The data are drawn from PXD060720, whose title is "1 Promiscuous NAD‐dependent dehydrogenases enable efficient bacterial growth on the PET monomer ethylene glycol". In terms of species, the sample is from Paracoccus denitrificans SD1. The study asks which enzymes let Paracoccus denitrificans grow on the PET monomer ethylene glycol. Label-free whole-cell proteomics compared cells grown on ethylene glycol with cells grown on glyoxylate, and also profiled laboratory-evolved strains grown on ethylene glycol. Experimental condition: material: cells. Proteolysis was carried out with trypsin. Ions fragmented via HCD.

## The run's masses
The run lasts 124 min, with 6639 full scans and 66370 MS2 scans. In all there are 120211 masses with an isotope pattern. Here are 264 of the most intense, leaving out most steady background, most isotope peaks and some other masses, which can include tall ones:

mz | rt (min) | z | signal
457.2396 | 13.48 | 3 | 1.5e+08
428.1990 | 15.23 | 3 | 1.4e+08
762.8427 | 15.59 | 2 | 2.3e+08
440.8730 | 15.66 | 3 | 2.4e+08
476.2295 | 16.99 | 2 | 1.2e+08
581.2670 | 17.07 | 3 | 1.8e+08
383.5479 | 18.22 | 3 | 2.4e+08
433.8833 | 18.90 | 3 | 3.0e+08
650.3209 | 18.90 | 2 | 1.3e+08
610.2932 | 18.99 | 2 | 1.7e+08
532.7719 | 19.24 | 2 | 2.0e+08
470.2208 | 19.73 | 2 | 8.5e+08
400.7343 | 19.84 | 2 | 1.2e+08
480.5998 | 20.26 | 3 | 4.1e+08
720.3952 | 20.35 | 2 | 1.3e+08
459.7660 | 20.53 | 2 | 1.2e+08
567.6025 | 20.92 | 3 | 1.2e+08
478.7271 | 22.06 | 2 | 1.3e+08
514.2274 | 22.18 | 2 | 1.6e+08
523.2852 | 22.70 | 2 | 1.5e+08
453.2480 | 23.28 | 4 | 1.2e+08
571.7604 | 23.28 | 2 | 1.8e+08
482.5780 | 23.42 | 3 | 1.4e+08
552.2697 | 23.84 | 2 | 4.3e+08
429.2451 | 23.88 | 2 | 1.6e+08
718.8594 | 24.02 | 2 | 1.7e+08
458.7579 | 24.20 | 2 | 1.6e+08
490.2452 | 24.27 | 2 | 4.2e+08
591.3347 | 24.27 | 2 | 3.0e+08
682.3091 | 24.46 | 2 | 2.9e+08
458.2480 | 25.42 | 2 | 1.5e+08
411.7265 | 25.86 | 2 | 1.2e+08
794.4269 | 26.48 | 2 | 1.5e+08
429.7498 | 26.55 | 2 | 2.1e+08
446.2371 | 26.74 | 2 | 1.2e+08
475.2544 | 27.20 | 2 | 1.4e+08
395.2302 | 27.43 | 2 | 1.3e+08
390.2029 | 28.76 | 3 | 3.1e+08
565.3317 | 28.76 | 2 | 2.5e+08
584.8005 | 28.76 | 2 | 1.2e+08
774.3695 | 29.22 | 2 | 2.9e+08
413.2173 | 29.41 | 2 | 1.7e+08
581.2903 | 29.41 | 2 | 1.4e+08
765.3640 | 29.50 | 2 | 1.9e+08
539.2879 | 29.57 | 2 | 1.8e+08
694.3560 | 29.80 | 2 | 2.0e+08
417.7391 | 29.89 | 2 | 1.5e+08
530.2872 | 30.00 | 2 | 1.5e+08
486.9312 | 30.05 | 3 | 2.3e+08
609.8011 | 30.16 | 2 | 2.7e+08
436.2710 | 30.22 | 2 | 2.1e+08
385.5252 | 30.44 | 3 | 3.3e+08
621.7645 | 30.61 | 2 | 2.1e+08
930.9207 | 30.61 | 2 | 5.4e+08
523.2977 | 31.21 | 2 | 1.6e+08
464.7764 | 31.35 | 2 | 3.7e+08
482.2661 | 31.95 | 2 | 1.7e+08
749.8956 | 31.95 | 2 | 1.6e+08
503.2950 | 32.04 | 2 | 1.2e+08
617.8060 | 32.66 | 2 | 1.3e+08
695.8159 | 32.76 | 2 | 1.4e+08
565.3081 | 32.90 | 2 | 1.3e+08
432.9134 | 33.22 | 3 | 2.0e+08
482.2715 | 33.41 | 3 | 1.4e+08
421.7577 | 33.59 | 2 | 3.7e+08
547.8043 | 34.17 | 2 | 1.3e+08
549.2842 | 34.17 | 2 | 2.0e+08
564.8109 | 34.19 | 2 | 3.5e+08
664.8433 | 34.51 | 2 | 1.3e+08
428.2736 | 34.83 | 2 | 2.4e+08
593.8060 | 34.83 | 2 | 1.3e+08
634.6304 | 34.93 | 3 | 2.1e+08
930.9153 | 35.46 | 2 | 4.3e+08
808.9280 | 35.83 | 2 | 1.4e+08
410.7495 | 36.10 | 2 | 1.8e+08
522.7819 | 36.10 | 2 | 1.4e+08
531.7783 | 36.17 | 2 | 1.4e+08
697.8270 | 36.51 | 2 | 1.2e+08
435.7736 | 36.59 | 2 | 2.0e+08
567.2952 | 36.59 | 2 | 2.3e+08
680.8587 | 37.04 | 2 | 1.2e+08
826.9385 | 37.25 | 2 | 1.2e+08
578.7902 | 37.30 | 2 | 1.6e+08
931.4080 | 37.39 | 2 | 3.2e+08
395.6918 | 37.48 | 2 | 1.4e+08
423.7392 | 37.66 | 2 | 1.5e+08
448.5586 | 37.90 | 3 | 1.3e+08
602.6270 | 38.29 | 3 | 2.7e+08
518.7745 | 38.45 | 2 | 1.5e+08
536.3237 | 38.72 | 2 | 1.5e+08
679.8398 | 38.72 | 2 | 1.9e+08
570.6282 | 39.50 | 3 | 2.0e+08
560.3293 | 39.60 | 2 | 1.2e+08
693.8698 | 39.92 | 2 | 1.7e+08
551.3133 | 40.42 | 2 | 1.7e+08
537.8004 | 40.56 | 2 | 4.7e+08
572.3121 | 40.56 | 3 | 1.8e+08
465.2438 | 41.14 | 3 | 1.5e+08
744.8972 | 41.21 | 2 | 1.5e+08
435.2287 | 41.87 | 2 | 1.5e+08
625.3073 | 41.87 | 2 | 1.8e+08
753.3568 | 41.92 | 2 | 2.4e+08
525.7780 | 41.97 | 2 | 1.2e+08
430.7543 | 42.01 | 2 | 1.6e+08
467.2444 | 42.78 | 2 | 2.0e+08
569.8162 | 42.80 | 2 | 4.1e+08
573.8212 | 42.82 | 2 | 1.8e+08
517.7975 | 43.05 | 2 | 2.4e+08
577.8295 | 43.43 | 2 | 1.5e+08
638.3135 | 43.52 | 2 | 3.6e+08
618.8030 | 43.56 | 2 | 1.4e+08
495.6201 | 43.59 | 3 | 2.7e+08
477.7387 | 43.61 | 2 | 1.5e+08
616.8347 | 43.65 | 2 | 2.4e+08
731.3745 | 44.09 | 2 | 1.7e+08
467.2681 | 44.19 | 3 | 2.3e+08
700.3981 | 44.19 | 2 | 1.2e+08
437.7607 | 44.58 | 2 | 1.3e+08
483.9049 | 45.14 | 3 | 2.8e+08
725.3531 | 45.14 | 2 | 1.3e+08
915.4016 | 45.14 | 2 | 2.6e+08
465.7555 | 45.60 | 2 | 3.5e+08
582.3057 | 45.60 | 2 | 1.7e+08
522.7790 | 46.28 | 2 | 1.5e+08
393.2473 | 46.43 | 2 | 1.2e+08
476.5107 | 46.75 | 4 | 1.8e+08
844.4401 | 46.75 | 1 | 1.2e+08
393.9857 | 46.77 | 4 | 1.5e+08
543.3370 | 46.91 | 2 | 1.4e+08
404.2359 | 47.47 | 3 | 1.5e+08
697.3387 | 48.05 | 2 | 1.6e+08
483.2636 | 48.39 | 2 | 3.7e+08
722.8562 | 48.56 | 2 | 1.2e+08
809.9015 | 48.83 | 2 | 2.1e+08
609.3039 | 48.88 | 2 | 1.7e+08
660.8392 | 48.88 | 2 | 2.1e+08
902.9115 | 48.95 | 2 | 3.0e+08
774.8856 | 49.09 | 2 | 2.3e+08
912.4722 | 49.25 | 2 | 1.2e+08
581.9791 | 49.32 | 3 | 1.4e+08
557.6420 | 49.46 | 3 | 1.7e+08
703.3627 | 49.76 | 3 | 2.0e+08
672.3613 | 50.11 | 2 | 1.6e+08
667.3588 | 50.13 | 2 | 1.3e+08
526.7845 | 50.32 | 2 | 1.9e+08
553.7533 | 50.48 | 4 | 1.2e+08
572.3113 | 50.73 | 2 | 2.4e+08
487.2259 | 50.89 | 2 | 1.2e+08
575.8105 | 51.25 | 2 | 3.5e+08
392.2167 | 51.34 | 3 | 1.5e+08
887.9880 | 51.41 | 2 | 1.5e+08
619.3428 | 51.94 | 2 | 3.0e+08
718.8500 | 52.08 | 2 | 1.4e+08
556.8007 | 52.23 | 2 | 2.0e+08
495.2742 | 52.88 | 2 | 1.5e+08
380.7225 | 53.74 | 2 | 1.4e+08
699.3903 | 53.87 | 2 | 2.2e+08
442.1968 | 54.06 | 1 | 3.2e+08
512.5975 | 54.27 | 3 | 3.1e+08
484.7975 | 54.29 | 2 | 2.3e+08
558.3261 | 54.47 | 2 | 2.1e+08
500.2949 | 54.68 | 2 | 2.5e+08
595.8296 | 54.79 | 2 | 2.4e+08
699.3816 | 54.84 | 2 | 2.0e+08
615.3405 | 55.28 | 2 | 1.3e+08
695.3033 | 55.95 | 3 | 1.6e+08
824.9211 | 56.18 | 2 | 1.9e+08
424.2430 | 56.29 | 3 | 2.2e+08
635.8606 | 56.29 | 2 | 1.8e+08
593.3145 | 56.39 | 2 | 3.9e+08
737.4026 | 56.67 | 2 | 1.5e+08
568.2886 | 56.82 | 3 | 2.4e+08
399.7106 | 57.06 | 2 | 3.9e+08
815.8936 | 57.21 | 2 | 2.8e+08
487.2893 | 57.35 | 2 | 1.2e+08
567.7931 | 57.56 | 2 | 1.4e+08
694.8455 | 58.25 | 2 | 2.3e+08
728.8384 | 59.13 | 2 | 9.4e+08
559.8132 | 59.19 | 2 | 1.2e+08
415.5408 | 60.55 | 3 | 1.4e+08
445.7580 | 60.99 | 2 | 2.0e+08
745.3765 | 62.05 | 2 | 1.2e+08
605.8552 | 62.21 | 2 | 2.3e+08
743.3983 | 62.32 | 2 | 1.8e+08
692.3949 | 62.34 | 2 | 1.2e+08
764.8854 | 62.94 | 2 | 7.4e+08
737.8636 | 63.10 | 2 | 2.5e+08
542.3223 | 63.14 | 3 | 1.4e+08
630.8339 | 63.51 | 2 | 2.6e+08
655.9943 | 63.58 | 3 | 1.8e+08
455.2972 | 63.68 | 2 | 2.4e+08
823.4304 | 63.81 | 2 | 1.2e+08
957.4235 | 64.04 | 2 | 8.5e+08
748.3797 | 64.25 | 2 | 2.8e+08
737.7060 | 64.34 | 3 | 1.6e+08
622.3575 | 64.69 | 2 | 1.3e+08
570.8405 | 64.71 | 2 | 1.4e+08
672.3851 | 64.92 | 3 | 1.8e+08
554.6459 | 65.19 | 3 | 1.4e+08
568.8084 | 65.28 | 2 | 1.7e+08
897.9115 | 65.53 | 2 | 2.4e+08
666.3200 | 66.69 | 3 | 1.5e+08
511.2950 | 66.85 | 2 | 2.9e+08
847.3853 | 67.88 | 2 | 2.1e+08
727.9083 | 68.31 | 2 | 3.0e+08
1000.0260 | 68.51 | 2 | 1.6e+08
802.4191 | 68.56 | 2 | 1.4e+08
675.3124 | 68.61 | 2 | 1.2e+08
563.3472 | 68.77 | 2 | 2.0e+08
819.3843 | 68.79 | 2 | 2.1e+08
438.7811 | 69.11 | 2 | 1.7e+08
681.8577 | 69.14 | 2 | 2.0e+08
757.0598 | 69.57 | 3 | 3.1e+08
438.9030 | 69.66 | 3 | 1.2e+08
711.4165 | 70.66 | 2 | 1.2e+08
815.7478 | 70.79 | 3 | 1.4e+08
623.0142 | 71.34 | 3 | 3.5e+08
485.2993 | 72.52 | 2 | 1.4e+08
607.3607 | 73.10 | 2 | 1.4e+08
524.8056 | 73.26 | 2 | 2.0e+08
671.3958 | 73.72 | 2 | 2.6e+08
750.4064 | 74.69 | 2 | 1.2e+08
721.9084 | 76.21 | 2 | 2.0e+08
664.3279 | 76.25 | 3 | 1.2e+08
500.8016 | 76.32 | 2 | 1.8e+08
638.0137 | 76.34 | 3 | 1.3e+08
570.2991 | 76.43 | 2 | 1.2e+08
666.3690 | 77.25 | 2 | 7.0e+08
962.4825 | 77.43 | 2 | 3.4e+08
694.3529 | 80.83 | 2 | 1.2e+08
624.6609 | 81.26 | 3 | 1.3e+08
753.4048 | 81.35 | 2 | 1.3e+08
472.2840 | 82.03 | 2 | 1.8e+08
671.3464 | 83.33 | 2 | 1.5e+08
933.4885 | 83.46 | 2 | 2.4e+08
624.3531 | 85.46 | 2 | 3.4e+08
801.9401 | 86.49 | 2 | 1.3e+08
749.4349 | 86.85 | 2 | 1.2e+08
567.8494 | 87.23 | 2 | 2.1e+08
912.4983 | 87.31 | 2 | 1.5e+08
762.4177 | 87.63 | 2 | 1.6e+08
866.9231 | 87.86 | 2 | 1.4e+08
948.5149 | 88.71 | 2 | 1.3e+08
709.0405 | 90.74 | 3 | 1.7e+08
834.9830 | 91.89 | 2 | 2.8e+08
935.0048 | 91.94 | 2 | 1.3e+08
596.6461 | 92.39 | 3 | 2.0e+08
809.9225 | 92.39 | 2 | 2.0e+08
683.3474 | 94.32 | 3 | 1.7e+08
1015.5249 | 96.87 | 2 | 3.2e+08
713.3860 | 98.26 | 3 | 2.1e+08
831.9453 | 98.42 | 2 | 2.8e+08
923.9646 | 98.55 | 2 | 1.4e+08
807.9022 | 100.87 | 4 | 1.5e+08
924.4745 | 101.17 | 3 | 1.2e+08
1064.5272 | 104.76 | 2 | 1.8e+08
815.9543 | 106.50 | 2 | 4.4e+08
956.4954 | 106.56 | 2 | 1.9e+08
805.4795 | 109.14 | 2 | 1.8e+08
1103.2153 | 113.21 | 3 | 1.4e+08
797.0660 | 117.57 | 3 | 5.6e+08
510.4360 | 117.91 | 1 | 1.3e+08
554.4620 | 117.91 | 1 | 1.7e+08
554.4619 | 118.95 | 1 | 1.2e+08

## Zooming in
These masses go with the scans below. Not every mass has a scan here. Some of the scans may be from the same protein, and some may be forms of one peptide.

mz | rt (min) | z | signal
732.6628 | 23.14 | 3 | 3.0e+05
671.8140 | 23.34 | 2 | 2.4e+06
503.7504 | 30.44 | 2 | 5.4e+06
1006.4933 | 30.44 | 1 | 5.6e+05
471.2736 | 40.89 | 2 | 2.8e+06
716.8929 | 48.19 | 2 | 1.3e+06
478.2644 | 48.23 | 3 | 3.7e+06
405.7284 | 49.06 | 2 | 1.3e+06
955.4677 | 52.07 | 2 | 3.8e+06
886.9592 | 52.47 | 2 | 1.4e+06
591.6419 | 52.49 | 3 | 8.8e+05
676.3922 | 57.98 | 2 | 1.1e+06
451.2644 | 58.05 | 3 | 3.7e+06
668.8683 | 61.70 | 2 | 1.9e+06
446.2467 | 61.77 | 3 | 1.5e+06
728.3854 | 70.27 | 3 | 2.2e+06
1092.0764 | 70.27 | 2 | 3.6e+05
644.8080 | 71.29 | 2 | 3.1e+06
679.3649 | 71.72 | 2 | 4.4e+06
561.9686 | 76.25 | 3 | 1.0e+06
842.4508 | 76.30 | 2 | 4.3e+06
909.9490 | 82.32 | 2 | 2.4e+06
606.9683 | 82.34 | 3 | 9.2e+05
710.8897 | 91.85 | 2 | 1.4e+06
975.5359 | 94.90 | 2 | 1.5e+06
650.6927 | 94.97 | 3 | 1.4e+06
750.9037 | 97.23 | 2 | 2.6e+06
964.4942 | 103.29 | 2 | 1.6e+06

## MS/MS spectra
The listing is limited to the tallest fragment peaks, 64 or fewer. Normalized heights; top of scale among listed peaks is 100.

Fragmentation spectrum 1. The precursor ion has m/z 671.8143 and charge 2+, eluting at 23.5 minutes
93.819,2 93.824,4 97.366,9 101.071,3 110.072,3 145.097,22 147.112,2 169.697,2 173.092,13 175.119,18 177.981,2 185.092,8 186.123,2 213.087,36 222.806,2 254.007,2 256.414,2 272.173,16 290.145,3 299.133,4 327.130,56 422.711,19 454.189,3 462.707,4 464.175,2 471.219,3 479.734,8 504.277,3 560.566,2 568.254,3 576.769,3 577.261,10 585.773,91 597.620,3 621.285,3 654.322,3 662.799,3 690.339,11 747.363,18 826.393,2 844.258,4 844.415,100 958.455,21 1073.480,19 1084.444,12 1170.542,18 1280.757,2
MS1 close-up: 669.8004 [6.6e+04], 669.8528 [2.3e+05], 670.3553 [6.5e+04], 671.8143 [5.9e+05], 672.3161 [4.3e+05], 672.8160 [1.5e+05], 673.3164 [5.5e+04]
Peak assignments:
- a2, 145.10
- b2, 173.09
- y1, 175.12
- int PD-CO, 185.09
- int PD, 213.09
- y2, 290.15
- int PDN, 327.13
- y8++, 422.71
- y9-NH3++, 471.22
- y9++, 479.73
- y4, 504.28
- y11-H2O++, 576.77
- y11-NH3++, 577.26
- y11++, 585.77
- y12++, 621.29
- y6, 690.34
- y7, 747.36
- y8, 844.42
- y9, 958.46
- y10, 1073.48
- y11, 1170.54
Possible peptides: {"TAPDNPGGELTDR": 0.99}
Source protein: Sporulation domain protein (Pden_1869, A1B372)

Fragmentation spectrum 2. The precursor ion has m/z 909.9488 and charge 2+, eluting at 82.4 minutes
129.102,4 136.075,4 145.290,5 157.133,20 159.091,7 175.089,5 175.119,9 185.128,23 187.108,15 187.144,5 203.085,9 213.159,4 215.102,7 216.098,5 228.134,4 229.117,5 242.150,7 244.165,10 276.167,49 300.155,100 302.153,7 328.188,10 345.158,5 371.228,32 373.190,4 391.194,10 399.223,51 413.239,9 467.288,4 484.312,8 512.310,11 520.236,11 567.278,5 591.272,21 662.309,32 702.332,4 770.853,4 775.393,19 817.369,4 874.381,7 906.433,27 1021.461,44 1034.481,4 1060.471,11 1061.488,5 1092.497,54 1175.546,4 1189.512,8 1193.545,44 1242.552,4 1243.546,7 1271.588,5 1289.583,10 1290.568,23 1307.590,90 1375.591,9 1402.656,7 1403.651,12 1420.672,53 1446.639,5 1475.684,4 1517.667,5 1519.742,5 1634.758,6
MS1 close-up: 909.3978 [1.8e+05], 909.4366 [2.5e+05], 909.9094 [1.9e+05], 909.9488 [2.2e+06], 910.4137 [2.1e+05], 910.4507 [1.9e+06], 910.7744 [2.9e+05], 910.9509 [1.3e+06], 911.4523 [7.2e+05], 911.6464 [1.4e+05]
Peak assignments:
- a2, 157.13
- y1, 175.12
- b2, 185.13
- int DV-CO, 187.11
- int VL, 213.16
- int DV, 215.10
- int NT, 216.10
- int LN, 228.13
- int LD, 229.12
- y2, 276.17
- b3, 300.16
- int LDV, 328.19
- a4, 371.23
- y3, 391.19
- b4, 399.22
- a5, 484.31
- b5, 512.31
- y4, 520.24
- y5, 591.27
- y6, 662.31
- y13-NH3++, 702.33
- y7, 775.39
- y8, 906.43
- y9, 1021.46
- y10, 1092.50
- y11, 1193.55
- y12-H2O, 1289.58
- y12-NH3, 1290.57
- y12, 1307.59
- y13-H2O, 1402.66
- y13-NH3, 1403.65
- y13, 1420.67
- y14, 1519.74
- y15, 1634.76
Possible peptides: {"ALDVLNTADMLAAEDTR": 0.99}
Source protein: Ribosomal RNA small subunit methyltransferase I (rsmI, A1B930)

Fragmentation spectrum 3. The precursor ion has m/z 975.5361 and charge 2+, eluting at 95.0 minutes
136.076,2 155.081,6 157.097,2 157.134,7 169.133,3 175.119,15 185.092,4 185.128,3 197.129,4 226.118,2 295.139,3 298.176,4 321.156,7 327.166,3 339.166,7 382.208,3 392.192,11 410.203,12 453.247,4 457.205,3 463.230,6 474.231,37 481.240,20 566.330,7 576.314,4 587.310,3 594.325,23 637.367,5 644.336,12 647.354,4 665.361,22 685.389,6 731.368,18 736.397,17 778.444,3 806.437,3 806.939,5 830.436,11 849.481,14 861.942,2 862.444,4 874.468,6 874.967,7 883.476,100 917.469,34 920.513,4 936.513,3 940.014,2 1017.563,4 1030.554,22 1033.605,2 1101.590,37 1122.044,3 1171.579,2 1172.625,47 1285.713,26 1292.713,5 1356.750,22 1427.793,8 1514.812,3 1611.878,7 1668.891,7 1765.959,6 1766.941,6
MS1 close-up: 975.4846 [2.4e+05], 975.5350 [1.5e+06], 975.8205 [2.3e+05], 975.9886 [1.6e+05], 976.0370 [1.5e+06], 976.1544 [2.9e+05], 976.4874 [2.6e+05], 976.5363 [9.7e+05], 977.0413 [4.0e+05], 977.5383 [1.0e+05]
Peak assignments:
- int PG, 155.08
- int PS-CO, 157.10
- a2, 157.13
- y1, 175.12
- int PS, 185.09
- b2, 185.13
- int LPS, 298.18
- int PSAA, 327.17
- int PGPS, 339.17
- int PGPSA, 410.20
- y4-NH3, 457.21
- y4, 474.23
- int PGPSAA, 481.24
- a7, 566.33
- b7-H2O, 576.31
- y5, 587.31
- b7, 594.33
- a8, 637.37
- y6, 644.34
- b8-H2O, 647.35
- b8, 665.36
- y7, 731.37
- b9, 778.44
- y17++, 806.44
- y17++ isotope, 806.94
- y8, 830.44
- b10, 849.48
- y19-H2O++, 874.47
- y19-NH3++, 874.97
- y19++, 883.48
- y9, 917.47
- b11, 920.51
- y20++, 940.01
- y10, 1030.55
- b12, 1033.61
- y11, 1101.59
- y12, 1172.63
- y13, 1285.71
- y14, 1356.75
- y15, 1427.79
- y16, 1514.81
- y17, 1611.88
- y18, 1668.89
- y19, 1765.96
Possible peptides: {"ALPGPSAALAALSVSGLPSDR": 0.99}
Source protein: Ribosomal RNA small subunit methyltransferase I (rsmI, A1B930)

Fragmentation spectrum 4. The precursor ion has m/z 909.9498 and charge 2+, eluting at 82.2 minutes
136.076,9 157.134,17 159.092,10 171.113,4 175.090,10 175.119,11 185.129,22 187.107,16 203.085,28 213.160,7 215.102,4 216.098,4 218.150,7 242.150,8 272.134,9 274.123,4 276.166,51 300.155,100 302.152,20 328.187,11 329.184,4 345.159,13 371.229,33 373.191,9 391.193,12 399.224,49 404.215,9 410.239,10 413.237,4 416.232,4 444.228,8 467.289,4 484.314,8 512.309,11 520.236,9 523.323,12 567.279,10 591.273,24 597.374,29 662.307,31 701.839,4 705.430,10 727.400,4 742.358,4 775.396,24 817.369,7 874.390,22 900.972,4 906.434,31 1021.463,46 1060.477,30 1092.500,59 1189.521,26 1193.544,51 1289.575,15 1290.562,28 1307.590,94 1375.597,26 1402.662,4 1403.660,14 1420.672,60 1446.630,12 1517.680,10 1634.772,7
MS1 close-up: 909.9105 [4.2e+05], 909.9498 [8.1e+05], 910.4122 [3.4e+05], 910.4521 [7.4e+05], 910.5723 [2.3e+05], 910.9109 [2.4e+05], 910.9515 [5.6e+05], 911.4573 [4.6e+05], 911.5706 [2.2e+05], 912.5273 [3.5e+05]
The same precursor as scan 2 and at about the same time. Recurring here: scan 2's y7, y8, y9, y10, y11, y12, y13 and y15.
Peak assignments:
- a2, 157.13
- y1, 175.12
- b2, 185.13
- int DV-CO, 187.11
- int VL, 213.16
- int DV, 215.10
- int NT, 216.10
- y2, 276.17
- b3, 300.16
- int LDV, 328.19
- int LNT, 329.18
- a4, 371.23
- y3, 391.19
- b4, 399.22
- a5, 484.31
- b5, 512.31
- y4, 520.24
- y5, 591.27
- y6, 662.31
- y13-H2O++, 701.84
- b7, 727.40
- y7, 775.40
- y8, 906.43
- y9, 1021.46
- y10, 1092.50
- y11, 1193.54
- y12-H2O, 1289.58
- y12-NH3, 1290.56
- y12, 1307.59
- y13-H2O, 1402.66
- y13, 1420.67
- y15, 1634.77
Possible peptides: {"ALDVLNTADMLAAEDTR": 0.99}
Source protein: Ribosomal RNA small subunit methyltransferase I (rsmI, A1B930)

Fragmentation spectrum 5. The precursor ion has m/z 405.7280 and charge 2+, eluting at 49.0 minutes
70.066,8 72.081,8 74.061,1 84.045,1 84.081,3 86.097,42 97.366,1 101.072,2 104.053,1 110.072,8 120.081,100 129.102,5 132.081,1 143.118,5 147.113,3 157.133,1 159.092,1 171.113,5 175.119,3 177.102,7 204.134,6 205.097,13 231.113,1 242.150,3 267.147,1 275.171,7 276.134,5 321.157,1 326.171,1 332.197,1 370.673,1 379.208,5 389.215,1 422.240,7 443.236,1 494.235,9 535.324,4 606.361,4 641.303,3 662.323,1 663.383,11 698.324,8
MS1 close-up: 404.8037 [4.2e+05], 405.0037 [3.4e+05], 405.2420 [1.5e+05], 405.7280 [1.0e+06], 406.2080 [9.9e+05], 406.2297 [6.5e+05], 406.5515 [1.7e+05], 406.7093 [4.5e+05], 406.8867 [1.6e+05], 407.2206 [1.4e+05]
Peak assignments:
- imm K-NH3, 84.08
- imm L/I, 86.10
- imm F, 120.08
- y1-H2O, 129.10
- y1, 147.11
- a2, 177.10
- y2, 204.13
- b2, 205.10
- int GAL, 242.15
- y3, 275.17
- b3, 276.13
- y7++, 332.20
- b4, 389.22
- y4, 422.24
- y5, 535.32
- y6, 606.36
- y7, 663.38
Possible peptides: {"FGALFAGK": 0.99}
Source protein: Sporulation domain protein (Pden_1869, A1B372)

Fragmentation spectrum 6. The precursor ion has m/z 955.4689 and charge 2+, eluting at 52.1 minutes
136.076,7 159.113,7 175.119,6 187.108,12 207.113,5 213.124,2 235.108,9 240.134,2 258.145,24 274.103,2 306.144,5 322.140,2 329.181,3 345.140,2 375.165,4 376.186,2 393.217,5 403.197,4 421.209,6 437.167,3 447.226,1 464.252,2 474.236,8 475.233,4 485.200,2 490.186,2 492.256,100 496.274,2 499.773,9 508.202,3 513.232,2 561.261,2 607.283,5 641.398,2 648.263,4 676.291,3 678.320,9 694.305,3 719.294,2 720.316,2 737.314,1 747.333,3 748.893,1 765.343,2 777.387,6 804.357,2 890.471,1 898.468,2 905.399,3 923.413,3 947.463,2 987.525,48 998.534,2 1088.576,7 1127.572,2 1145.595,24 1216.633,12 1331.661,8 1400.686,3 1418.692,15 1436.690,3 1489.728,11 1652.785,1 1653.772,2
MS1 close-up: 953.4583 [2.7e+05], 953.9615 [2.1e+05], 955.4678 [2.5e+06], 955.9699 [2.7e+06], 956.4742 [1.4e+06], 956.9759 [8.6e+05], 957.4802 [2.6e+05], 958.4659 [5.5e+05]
Peak assignments:
- imm Y, 136.08
- a2, 159.11
- y1, 175.12
- b2, 187.11
- int AY-CO, 207.11
- int AY, 235.11
- b3-H2O, 240.13
- b3, 258.15
- int ASD, 274.10
- int AYA, 306.14
- int YAS, 322.14
- int ASDA, 345.14
- b4-H2O, 403.20
- b4, 421.21
- int YASD, 437.17
- b5-H2O, 474.24
- y4-NH3, 475.23
- y4, 492.26
- int PLVAD, 496.27
- b6-H2O, 561.26
- y5, 607.28
- b7-H2O, 676.29
- y6, 678.32
- b7, 694.31
- b8-H2O, 747.33
- b8, 765.34
- y7, 777.39
- b9-H2O, 804.36
- y8, 890.47
- b10-H2O, 905.40
- b10, 923.41
- y9, 987.53
- y10, 1088.58
- y11, 1145.60
- y12, 1216.63
- y13, 1331.66
- b15, 1418.69
- y15, 1489.73
- y16, 1652.79
Possible peptides: {"SVAYASDAGTPLVADPGYR": 0.99}
Source protein: Ribosomal RNA small subunit methyltransferase I (rsmI, A1B930)

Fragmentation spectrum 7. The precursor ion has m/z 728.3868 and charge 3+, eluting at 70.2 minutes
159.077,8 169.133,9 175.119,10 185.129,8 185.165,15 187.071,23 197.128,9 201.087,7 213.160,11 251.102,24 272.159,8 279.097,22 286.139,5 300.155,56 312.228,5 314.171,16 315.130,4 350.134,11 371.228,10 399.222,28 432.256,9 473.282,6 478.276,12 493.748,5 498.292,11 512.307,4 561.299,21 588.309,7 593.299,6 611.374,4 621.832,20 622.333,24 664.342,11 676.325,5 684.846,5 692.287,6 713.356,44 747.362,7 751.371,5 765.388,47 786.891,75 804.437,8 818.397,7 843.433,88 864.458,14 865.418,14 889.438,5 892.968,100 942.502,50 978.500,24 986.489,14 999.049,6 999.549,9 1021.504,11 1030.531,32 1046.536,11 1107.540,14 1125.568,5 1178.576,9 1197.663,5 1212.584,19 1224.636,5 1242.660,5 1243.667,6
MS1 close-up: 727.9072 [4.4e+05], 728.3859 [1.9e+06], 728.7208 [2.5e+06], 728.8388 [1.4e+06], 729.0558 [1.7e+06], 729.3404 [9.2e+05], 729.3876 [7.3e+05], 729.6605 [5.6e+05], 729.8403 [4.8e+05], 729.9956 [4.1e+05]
Peak assignments:
- a2, 159.08
- y1, 175.12
- int IV-CO, 185.17
- b2, 187.07
- int IV, 213.16
- a3, 272.16
- b3, 300.16
- int IVV, 312.23
- a4, 371.23
- b4, 399.22
- y4, 432.26
- y10++, 493.75
- b5, 498.29
- y5, 561.30
- b6, 611.37
- y6, 676.33
- y13++, 684.85
- y14++, 713.36
- y7, 747.36
- y15++, 786.89
- y8, 818.40
- y16++, 843.43
- y9, 889.44
- y17++, 892.97
- y18++, 942.50
- y10, 986.49
- y19++, 999.05
- y19++ isotope, 999.55
- b11, 1197.66
- y12, 1212.58
Possible peptides: {"GEIVVLFGRPEPAAADEGSLR": 0.99}
Source protein: Ribosomal RNA small subunit methyltransferase I (rsmI, A1B930)
Likely interfering peptide: DYAENVTADFGVR (2+, m/z 728.84): b2 279.10, b3 350.13, y4 478.28, y5 593.30, y6 664.34, b6 692.29, y7 765.39, y8 864.46, y9 978.50, y10 1107.54, y11 1178.58

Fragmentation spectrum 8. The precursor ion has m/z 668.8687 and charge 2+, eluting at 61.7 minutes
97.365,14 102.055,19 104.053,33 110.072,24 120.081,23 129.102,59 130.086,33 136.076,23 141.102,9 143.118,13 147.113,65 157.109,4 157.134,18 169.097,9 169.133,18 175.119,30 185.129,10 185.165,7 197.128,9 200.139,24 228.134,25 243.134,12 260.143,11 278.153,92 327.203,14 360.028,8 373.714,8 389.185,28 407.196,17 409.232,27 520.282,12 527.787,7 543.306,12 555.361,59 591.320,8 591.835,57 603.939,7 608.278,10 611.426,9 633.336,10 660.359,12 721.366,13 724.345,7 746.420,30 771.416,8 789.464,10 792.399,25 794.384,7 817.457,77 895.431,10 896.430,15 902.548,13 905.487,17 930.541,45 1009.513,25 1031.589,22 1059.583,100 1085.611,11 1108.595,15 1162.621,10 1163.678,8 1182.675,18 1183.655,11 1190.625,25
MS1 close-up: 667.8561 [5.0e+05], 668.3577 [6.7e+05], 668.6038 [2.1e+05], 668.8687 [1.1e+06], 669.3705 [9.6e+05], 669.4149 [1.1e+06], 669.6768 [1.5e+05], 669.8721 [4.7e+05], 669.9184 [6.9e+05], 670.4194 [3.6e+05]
Peak assignments:
- imm E, 102.06
- imm M, 104.05
- y1-H2O, 129.10
- y1-NH3, 130.09
- imm Y, 136.08
- y1, 147.11
- int EI, 243.13
- y2-H2O, 260.14
- y2, 278.15
- b6++, 373.71
- y3-H2O, 389.19
- y3, 407.20
- b7++, 409.23
- y4, 520.28
- y5, 591.32
- b5, 633.34
- prec-NH3++, 660.36
- b6, 746.42
- a7, 789.46
- b7, 817.46
- a8, 902.55
- b8, 930.54
- a9, 1031.59
- b9, 1059.58
- y10-H2O, 1162.62
- b10, 1190.63
Possible peptides: {"REIYALALEMK": 0.99}
Source protein: Ribosomal RNA small subunit methyltransferase I (rsmI, A1B930)
Likely interfering peptide: ALGHDGGIAIIGDEPAPPYQRPPLSK (4+, m/z 668.11): b2 185.13, b7 608.28, b8 721.37, b9 792.40, b10 905.49, y9 1085.61

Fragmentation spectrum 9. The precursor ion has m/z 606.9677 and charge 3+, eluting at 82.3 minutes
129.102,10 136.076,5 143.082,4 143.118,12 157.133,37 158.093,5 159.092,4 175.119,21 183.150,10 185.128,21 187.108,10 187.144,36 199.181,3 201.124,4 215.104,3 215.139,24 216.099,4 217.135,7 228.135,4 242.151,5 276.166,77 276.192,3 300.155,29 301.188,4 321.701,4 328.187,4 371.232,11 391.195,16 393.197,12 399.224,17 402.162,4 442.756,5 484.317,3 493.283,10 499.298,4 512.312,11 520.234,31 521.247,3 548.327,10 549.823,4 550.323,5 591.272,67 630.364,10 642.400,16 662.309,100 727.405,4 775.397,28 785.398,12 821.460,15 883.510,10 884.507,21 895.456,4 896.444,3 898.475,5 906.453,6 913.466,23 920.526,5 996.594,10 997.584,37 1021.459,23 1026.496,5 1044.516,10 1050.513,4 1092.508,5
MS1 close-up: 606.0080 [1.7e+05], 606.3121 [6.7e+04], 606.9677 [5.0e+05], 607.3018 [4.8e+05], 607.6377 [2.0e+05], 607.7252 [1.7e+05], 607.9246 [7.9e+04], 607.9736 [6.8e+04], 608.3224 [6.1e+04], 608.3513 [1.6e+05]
The same neutral mass as scan 2, at another charge and at about the same time. Recurring here: scan 2's y3, y4, y5, y6, y7, y8, y9 and y10.
Peak assignments:
- int AA, 143.08
- a2, 157.13
- y1-NH3, 158.09
- y1, 175.12
- b2, 185.13
- int DV-CO, 187.11
- int DV, 215.10
- int NT, 216.10
- int LN, 228.14
- y2, 276.17
- b3, 300.16
- int LDV, 328.19
- a4, 371.23
- y3, 391.20
- b4, 399.22
- int NTAD, 402.16
- a5, 484.32
- b5, 512.31
- y4, 520.23
- y5, 591.27
- y6, 662.31
- b7, 727.41
- y7, 775.40
- b9-H2O, 895.46
- b9-NH3, 896.44
- y8, 906.45
- b9, 913.47
- y9, 1021.46
- b10-H2O, 1026.50
- b10, 1044.52
- y10, 1092.51
Possible peptides: {"ALDVLNTADMLAAEDTR": 0.99}
Source protein: Ribosomal RNA small subunit methyltransferase I (rsmI, A1B930)

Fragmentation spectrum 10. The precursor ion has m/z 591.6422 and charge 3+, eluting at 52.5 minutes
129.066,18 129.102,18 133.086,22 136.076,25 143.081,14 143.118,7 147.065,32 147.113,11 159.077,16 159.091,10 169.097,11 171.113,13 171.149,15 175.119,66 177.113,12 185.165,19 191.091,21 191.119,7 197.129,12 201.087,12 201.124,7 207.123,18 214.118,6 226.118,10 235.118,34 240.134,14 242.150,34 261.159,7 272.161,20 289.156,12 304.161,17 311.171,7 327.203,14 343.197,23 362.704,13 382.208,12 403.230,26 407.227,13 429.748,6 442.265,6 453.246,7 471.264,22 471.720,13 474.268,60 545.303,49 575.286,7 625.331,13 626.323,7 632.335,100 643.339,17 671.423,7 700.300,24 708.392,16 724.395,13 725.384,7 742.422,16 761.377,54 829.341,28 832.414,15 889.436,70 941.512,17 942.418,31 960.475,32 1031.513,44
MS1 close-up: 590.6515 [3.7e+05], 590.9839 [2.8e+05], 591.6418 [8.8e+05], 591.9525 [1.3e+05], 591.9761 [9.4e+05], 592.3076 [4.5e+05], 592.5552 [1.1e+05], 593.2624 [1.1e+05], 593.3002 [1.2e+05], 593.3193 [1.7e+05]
Peak assignments:
- int AG, 129.07
- int AA, 143.08
- int GL-CO, 143.12
- b2, 159.08
- int GL, 171.11
- y1, 175.12
- int AE, 201.09
- int VN, 214.12
- int GLA, 242.15
- b3, 272.16
- y2, 304.16
- b4, 343.20
- y3, 403.23
- b5, 442.27
- y4, 474.27
- y5, 545.30
- b7-H2O, 625.33
- y6, 632.34
- b7, 643.34
- b8-H2O, 724.40
- b8-NH3, 725.38
- y7, 761.38
- y8, 832.41
- y9, 889.44
- b11, 941.51
- y10, 960.48
- y11, 1031.51
Possible peptides: {"TGLAVNSVAAGAESAAVER": 0.99}
Source protein: Sporulation domain protein (Pden_1869, A1B372)

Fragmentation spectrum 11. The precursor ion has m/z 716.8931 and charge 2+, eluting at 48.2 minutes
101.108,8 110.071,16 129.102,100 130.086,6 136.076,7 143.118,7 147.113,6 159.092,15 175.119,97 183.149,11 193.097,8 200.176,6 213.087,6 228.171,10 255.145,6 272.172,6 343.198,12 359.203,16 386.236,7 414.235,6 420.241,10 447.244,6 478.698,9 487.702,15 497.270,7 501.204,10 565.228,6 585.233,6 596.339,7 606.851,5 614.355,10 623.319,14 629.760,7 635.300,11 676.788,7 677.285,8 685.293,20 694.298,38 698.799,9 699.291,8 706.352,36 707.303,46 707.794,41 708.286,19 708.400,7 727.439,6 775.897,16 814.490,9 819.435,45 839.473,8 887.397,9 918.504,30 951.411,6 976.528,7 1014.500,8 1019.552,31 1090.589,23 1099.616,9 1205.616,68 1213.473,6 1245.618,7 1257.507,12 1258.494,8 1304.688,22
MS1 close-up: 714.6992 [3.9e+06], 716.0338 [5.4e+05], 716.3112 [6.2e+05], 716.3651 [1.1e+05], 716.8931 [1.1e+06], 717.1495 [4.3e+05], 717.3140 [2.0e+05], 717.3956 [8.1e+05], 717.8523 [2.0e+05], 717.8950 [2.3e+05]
Peak assignments:
- a1, 101.11
- y1, 175.12
- a2, 200.18
- b2, 228.17
- y2-NH3, 255.15
- y2, 272.17
- b3, 343.20
- y3, 359.20
- b4, 414.24
- b5-H2O, 497.27
- b6-H2O, 596.34
- b6, 614.36
- y6, 706.35
- b7, 727.44
- y7, 819.44
- y8, 918.50
- y9, 1019.55
- y10, 1090.59
- y11, 1205.62
- y12, 1304.69
Possible peptides: {"KVDATVIAFESPR": 0.99}
Source protein: Ribosomal RNA small subunit methyltransferase I (rsmI, A1B930)

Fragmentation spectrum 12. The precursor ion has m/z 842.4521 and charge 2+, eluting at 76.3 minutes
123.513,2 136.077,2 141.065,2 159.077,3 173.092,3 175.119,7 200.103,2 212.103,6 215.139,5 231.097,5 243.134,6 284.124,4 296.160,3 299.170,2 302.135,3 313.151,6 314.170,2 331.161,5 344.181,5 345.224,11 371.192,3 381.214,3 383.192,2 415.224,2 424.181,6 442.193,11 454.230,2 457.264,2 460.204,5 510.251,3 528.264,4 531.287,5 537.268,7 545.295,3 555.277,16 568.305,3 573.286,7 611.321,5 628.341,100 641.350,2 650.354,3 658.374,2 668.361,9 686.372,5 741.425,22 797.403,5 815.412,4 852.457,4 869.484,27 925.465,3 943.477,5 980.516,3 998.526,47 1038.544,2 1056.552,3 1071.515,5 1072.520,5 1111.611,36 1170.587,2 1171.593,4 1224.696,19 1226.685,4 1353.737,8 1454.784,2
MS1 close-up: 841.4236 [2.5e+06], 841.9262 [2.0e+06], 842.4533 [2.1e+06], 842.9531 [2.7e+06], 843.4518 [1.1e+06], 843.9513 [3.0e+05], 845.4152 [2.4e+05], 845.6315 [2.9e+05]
Peak assignments:
- b2-H2O, 141.07
- b2, 159.08
- int TA, 173.09
- y1, 175.12
- b3-H2O, 212.10
- int EL-CO, 215.14
- int TE, 231.10
- int EL, 243.13
- int PGE, 284.12
- int ATE, 302.14
- b4-H2O, 313.15
- b4, 331.16
- int TEL, 344.18
- y3, 345.22
- int LEQ, 371.19
- b5-H2O, 442.19
- int PGEGL, 454.23
- int TELL, 457.26
- b5, 460.20
- y5, 531.29
- a6, 545.30
- b6-H2O, 555.28
- b6, 573.29
- y6-NH3, 611.32
- y6, 628.34
- a7, 658.37
- b7-H2O, 668.36
- b7, 686.37
- y7, 741.43
- b8-H2O, 797.40
- b8, 815.41
- y8-NH3, 852.46
- y8, 869.48
- b9-H2O, 925.47
- b9, 943.48
- y9-H2O, 980.52
- y9, 998.53
- b10-H2O, 1038.54
- b10, 1056.55
- y10, 1111.61
- y11, 1224.70
- y12, 1353.74
- y13, 1454.78
Possible peptides: {"GTATELLEQIPGEGLR": 0.99}
Source protein: Ribosomal RNA small subunit methyltransferase I (rsmI, A1B930)

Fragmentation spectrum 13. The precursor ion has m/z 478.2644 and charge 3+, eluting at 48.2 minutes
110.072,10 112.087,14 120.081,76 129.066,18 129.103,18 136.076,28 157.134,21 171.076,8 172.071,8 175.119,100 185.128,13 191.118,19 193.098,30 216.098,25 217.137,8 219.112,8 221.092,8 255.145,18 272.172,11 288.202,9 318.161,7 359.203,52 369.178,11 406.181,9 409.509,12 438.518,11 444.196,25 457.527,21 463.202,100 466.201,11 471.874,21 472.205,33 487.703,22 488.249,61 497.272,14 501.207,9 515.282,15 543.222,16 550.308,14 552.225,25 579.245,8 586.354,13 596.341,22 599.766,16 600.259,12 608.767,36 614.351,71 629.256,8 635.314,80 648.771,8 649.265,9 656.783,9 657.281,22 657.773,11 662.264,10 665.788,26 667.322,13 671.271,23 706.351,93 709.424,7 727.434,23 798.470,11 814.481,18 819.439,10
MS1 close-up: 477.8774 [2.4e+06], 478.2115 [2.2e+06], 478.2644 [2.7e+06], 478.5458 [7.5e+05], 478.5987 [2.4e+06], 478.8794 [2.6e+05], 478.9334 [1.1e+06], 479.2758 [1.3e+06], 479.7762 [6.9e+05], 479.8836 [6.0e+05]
The same neutral mass as scan 11, in a different charge state and at about the same time. The peaks in common include scan 11's b6, b7, y1, y2, y3, y6 and y7.
Peak assignments:
- imm R-NH3, 112.09
- imm F, 120.08
- int IA-CO, 157.13
- y1, 175.12
- int IA, 185.13
- int AF-CO, 191.12
- int AF, 219.11
- y2-NH3, 255.15
- y2, 272.17
- y5++, 318.16
- y3, 359.20
- y4, 488.25
- b5-H2O, 497.27
- b5, 515.28
- a6, 586.35
- b6-H2O, 596.34
- b6, 614.35
- y5, 635.31
- y6, 706.35
- b7-H2O, 709.42
- b7, 727.43
- b8, 798.47
- y7, 819.44
Possible peptides: {"KVDATVIAFESPR": 0.99}
Source protein: Ribosomal RNA small subunit methyltransferase I (rsmI, A1B930)

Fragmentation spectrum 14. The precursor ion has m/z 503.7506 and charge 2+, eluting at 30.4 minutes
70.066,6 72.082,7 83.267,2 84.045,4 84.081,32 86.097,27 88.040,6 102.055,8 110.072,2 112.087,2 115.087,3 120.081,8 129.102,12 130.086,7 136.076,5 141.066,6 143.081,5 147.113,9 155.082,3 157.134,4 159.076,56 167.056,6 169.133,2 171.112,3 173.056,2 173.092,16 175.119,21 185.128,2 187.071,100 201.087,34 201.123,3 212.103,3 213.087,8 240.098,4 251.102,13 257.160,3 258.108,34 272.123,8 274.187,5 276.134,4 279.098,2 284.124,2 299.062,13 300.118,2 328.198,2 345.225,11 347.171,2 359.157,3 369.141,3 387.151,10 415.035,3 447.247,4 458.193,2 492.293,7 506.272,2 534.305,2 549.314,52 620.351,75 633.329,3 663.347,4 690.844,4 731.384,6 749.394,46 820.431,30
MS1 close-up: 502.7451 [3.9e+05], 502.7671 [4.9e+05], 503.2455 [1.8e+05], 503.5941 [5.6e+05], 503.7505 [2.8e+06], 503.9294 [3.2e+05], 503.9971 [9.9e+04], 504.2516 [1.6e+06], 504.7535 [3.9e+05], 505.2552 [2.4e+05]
Peak assignments:
- imm V, 72.08
- imm E-H2O, 84.05
- a1, 88.04
- imm E, 102.06
- imm R-NH3, 112.09
- int AA-CO, 115.09
- imm F, 120.08
- int AA, 143.08
- a2, 159.08
- int AV, 171.11
- int AE-CO, 173.09
- y1, 175.12
- b2, 187.07
- int AE, 201.09
- b3-H2O, 240.10
- y2-NH3, 257.16
- b3, 258.11
- int AAE, 272.12
- y2, 274.19
- int AGF, 276.13
- y3-NH3, 328.20
- y3, 345.23
- int AGFA, 347.17
- a4, 359.16
- b4-H2O, 369.14
- b4, 387.15
- b5, 458.19
- y4, 492.29
- y5, 549.31
- y6, 620.35
- y7-H2O, 731.38
- y7, 749.39
- y8, 820.43
Possible peptides: {"DAAEAGFAVR": 0.99}
Source protein: Ribosomal RNA small subunit methyltransferase I (rsmI, A1B930)

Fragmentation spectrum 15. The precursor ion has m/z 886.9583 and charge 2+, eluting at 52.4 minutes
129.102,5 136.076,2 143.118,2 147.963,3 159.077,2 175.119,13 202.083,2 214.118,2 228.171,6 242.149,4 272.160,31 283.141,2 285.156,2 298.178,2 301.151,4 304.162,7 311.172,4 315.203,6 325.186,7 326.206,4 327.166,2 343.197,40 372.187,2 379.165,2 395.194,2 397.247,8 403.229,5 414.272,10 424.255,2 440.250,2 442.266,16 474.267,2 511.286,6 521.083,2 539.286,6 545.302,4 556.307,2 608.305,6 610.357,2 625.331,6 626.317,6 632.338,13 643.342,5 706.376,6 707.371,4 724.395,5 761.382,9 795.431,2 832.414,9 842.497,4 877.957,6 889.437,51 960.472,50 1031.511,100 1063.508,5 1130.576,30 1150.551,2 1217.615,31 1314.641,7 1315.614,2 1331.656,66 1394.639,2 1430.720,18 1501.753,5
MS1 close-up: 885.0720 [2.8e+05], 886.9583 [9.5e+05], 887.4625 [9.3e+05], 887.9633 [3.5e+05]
The same neutral mass as scan 10, in a different charge state and at about the same time. Recurring here: scan 10's y4, y5, y6, y7, y8, y9, y10 and y11.
Peak assignments:
- b2, 159.08
- y1, 175.12
- int NS, 202.08
- int VN, 214.12
- int GLA, 242.15
- b3, 272.16
- int VNS-H2O, 283.14
- int AVN, 285.16
- int VNS, 301.15
- y2, 304.16
- a4, 315.20
- b4-H2O, 325.19
- b4, 343.20
- int AVNS, 372.19
- y3, 403.23
- a5, 414.27
- b5-H2O, 424.26
- b5, 442.27
- y4, 474.27
- b6-NH3, 539.29
- y5, 545.30
- b6, 556.31
- b7-H2O, 625.33
- b7-NH3, 626.32
- y6, 632.34
- b7, 643.34
- b8-H2O, 724.40
- y7, 761.38
- b9-H2O, 795.43
- y8, 832.41
- prec-H2O++, 877.96
- y9, 889.44
- y10, 960.47
- y11, 1031.51
- y12, 1130.58
- y13, 1217.62
- y14-NH3, 1314.64
- y14, 1331.66
- y15, 1430.72
- y16, 1501.75
Possible peptides: {"TGLAVNSVAAGAESAAVER": 0.99}
Source protein: Sporulation domain protein (Pden_1869, A1B372)

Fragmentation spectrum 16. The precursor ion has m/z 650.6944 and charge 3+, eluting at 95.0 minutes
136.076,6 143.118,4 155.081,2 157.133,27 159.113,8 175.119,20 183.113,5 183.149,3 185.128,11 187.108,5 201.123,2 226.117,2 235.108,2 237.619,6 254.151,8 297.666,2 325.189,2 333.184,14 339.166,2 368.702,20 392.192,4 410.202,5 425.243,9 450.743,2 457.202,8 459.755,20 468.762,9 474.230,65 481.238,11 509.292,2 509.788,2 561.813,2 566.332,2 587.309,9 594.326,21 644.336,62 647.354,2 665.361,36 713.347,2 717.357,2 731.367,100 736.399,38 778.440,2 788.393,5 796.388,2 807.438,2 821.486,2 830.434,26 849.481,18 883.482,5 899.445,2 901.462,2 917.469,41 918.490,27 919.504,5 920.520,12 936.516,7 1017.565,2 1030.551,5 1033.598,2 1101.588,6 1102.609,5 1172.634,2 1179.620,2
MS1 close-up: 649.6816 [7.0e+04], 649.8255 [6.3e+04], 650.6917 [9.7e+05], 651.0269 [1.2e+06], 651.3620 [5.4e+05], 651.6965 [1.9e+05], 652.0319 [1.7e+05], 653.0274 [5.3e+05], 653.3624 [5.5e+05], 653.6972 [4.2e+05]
The same neutral mass as scan 3, at another charge and at about the same time. Shared peaks include that scan's y6, y7, y8, y9, y10, y11, y12 and y19++.
Peak assignments:
- int PG, 155.08
- a2, 157.13
- int SV-CO, 159.11
- y1, 175.12
- int LS-H2O, 183.11
- b2, 185.13
- int SV, 187.11
- int LS, 201.12
- y4++, 237.62
- int PGPS, 339.17
- int PGPSA, 410.20
- y4-NH3, 457.20
- y4, 474.23
- int PGPSAA, 481.24
- a7, 566.33
- y5, 587.31
- b7, 594.33
- y6, 644.34
- b8-H2O, 647.35
- b8, 665.36
- y7, 731.37
- b9, 778.44
- a10, 821.49
- y8, 830.43
- b10, 849.48
- y19++, 883.48
- y9, 917.47
- b11, 920.52
- y10, 1030.55
- b12, 1033.60
- y11, 1101.59
- y12, 1172.63
Possible peptides: {"ALPGPSAALAALSVSGLPSDR": 0.99}
Source protein: Ribosomal RNA small subunit methyltransferase I (rsmI, A1B930)

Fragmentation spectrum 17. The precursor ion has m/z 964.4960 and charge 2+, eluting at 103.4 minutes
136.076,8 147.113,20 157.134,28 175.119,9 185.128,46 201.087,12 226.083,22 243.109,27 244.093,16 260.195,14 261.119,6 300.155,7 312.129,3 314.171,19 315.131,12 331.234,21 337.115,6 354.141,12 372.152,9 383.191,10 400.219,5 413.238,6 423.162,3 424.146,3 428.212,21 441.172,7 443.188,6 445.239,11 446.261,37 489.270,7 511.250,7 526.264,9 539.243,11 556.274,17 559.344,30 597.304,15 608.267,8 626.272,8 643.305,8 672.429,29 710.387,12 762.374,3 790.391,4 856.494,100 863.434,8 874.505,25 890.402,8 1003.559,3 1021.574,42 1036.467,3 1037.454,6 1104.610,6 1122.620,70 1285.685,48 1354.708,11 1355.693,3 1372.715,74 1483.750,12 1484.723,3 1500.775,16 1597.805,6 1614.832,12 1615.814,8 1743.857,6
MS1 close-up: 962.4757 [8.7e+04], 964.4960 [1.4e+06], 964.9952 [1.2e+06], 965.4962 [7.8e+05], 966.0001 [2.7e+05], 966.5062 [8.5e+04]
Peak assignments: none made
Possible peptides: not identified

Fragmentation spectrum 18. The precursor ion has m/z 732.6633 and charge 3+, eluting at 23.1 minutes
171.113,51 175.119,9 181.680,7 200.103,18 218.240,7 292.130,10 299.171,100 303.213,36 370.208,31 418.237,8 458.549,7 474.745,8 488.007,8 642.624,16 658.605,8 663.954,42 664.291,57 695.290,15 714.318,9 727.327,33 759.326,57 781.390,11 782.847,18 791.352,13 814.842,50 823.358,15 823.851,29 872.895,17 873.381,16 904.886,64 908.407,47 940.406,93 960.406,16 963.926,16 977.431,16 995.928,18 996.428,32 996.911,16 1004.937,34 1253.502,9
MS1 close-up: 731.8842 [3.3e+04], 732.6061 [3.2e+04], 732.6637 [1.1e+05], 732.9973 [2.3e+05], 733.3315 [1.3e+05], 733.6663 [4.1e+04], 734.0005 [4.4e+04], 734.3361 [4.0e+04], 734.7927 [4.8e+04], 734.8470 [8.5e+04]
Peak assignments: none made
Possible peptides: none found

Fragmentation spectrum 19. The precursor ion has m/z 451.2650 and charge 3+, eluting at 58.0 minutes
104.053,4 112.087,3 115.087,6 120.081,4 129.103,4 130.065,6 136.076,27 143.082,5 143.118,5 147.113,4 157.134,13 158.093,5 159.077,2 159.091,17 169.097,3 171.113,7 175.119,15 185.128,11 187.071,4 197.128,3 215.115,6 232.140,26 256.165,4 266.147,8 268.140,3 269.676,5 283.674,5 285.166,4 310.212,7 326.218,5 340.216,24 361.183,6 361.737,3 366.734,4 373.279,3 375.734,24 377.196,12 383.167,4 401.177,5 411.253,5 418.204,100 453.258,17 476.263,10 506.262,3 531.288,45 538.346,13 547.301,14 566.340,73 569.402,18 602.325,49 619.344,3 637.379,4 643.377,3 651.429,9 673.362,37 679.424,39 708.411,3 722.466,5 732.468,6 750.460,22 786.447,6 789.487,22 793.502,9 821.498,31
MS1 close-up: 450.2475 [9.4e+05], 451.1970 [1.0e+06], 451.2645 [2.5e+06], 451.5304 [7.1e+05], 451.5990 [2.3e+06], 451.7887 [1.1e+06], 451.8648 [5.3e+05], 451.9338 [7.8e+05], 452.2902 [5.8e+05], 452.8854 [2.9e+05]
Peak assignments:
- imm R-NH3, 112.09
- int AA-CO, 115.09
- int AA, 143.08
- int LG-CO, 143.12
- int AI-CO, 157.13
- y1-NH3, 158.09
- int GE-CO, 159.08
- int PA, 169.10
- int LG, 171.11
- y1, 175.12
- int AI, 185.13
- int GE, 187.07
- y2-NH3, 215.12
- y2, 232.14
- int LAA, 256.17
- y5++, 266.15
- b2-NH3, 268.14
- b5++, 283.67
- b2, 285.17
- b6++, 340.22
- y3, 361.18
- b7++, 375.73
- y4-NH3, 401.18
- b8++, 411.25
- y4, 418.20
- b4, 453.26
- y5, 531.29
- a5, 538.35
- b5, 566.34
- y6, 602.33
- a6, 651.43
- y7, 673.36
- b6, 679.42
- a7, 722.47
- b7, 750.46
- y8, 786.45
- a8, 793.50
- b8, 821.50
Possible peptides: {"QRPAILAALGEGR": 0.99}
Source protein: Ribosomal RNA small subunit methyltransferase I (rsmI, A1B930)

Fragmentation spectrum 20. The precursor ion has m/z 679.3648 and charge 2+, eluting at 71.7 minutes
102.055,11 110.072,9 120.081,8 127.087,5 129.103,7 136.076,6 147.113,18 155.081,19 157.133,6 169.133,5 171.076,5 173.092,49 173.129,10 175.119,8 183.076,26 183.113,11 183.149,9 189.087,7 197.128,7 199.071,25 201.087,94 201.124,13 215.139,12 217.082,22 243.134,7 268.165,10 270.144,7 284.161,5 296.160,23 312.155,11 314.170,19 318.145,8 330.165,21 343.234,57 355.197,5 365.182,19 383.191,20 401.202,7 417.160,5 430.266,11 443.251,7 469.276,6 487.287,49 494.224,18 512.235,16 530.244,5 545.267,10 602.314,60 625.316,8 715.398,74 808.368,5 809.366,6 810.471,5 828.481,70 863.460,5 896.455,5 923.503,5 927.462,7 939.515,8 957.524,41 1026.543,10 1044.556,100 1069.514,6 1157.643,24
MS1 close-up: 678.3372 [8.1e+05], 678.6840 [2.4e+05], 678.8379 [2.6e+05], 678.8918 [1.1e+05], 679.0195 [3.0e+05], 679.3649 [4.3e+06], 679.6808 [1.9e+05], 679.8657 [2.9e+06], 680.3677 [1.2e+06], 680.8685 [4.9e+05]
Peak assignments:
- a1, 102.06
- y1-H2O, 129.10
- y1, 147.11
- int PV-CO, 169.13
- a2, 173.09
- int LS-CO, 173.13
- b2-H2O, 183.08
- int LS-H2O, 183.11
- int SE-CO, 189.09
- int PV, 197.13
- int SE-H2O, 199.07
- b2, 201.09
- int LS, 201.12
- int EL-CO, 215.14
- int SE, 217.08
- int EL, 243.13
- int SPV, 284.16
- b3-H2O, 296.16
- int LSE-H2O, 312.16
- b3, 314.17
- int LSE, 330.17
- y3, 343.23
- b4-H2O, 383.19
- b4, 401.20
- y4, 430.27
- int LSEL, 443.25
- y5-H2O, 469.28
- y5, 487.29
- b5-H2O, 512.24
- b5, 530.24
- y6, 602.31
- b6-H2O, 625.32
- y7, 715.40
- y8-H2O, 810.47
- y8, 828.48
- y9-H2O, 939.52
- y9, 957.52
- y10-H2O, 1026.54
- y10, 1044.56
- y11, 1157.64
Possible peptides: {"EALSELLDGSPVK": 0.99}
Source protein: Ribosomal RNA small subunit methyltransferase I (rsmI, A1B930)

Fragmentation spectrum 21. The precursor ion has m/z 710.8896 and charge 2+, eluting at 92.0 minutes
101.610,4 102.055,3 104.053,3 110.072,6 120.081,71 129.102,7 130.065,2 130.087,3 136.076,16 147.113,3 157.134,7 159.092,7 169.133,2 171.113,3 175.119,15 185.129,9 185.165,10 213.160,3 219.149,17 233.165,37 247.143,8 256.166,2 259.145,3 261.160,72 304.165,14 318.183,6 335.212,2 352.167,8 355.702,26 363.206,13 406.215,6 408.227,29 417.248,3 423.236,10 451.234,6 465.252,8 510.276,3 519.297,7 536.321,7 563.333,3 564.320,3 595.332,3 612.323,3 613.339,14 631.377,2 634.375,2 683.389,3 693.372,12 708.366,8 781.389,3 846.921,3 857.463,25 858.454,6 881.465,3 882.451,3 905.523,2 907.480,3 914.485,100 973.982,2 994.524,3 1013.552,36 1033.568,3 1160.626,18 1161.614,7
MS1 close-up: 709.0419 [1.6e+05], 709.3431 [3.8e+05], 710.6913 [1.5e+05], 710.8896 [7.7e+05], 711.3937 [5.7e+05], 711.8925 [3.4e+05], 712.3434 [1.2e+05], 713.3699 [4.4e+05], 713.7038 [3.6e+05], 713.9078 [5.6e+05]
Peak assignments:
- imm F, 120.08
- y1, 175.12
- int FV-CO, 219.15
- a2, 233.17
- int FV, 247.14
- b2, 261.16
- int FVG, 304.17
- y8++, 355.70
- b3, 408.23
- int LFVG, 417.25
- int FVGF, 451.23
- a5, 536.32
- b5, 564.32
- y7, 613.34
- b6-H2O, 693.37
- y9, 857.46
- y10, 914.49
- y11, 1013.55
- y12, 1160.63
Possible peptides: {"FLFVGFPPAAAGAR": 0.99}
Source protein: Ribosomal RNA small subunit methyltransferase I (rsmI, A1B930)

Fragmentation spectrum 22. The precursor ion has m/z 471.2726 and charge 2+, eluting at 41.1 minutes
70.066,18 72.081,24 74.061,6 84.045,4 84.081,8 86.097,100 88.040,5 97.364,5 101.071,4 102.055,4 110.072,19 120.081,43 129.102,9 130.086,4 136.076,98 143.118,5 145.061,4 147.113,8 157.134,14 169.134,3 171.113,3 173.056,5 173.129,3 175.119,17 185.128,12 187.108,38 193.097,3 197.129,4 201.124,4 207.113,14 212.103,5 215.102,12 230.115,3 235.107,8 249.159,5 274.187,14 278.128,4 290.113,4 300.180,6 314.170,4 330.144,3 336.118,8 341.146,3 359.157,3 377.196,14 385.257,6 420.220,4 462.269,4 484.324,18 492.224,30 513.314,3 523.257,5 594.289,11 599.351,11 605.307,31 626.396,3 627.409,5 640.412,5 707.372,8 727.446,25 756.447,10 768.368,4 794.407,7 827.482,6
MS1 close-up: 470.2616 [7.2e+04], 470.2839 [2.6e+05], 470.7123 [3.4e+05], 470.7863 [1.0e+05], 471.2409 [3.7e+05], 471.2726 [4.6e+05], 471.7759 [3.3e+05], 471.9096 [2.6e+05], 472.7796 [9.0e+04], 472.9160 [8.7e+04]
Peak assignments:
- imm P, 70.07
- imm V, 72.08
- imm L/I, 86.10
- a1, 88.04
- y1, 175.12
- a2, 187.11
- b2, 215.10
- b4-H2O, 341.15
- b4, 359.16
- prec-H2O++, 462.27
- y4, 484.32
- y6, 640.41
- y7, 727.45
Possible peptides: {"DVSGVPVIR": 0.95}
Source protein: Sporulation domain protein (Pden_1869, A1B372)
Likely interfering peptide: LAELQPLR (2+, m/z 470.28): b2 185.13, b3 314.17, y3 385.26, y4 513.31, y5 626.40

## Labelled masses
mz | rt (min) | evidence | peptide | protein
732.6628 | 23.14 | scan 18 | unknown | -
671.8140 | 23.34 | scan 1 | TAPDNPGGELTDR | Sporulation domain protein (A1B372)
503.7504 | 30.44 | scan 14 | DAAEAGFAVR | rsmI
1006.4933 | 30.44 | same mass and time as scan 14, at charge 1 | DAAEAGFAVR | rsmI
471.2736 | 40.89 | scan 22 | DVSGVPVIR | Sporulation domain protein (A1B372)
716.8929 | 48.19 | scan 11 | KVDATVIAFESPR | rsmI
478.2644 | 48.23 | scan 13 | KVDATVIAFESPR | rsmI
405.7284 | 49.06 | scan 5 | FGALFAGK | Sporulation domain protein (A1B372)
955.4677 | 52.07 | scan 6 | SVAYASDAGTPLVADPGYR | rsmI
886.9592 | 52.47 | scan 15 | TGLAVNSVAAGAESAAVER | Sporulation domain protein (A1B372)
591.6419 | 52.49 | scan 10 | TGLAVNSVAAGAESAAVER | Sporulation domain protein (A1B372)
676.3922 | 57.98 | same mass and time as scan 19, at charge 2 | QRPAILAALGEGR | rsmI
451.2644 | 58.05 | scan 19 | QRPAILAALGEGR | rsmI
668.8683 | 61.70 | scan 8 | REIYALALEMK | rsmI
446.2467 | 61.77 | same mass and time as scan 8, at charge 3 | REIYALALEMK | rsmI
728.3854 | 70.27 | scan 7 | GEIVVLFGRPEPAAADEGSLR | rsmI
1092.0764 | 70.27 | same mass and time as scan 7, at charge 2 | GEIVVLFGRPEPAAADEGSLR | rsmI
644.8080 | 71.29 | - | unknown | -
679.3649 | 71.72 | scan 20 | EALSELLDGSPVK | rsmI
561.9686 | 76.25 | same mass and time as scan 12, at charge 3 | GTATELLEQIPGEGLR | rsmI
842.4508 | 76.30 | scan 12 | GTATELLEQIPGEGLR | rsmI
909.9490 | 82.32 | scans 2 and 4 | ALDVLNTADMLAAEDTR | rsmI
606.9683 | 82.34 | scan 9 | ALDVLNTADMLAAEDTR | rsmI
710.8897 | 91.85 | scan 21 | FLFVGFPPAAAGAR | rsmI
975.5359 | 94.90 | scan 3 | ALPGPSAALAALSVSGLPSDR | rsmI
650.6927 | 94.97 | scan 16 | ALPGPSAALAALSVSGLPSDR | rsmI
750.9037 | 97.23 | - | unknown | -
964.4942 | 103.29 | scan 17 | unknown | -

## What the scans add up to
- Scans 1, 5, 10, 15 and 22: 4 peptides of Sporulation domain protein (Pden_1869, A1B372). These scans cover residues 99-107, 115-146 and 334-341 of its 389 residues.
- Scans 2, 3, 4, 6, 7, 8, 9, 11, 12, 13, 14, 16, 19, 20 and 21: 11 peptides of Ribosomal RNA small subunit methyltransferase I (rsmI, A1B930). These scans cover residues 45-61, 90-121, 125-169, 178-190, 224-273 and 288-298 of its 302 residues.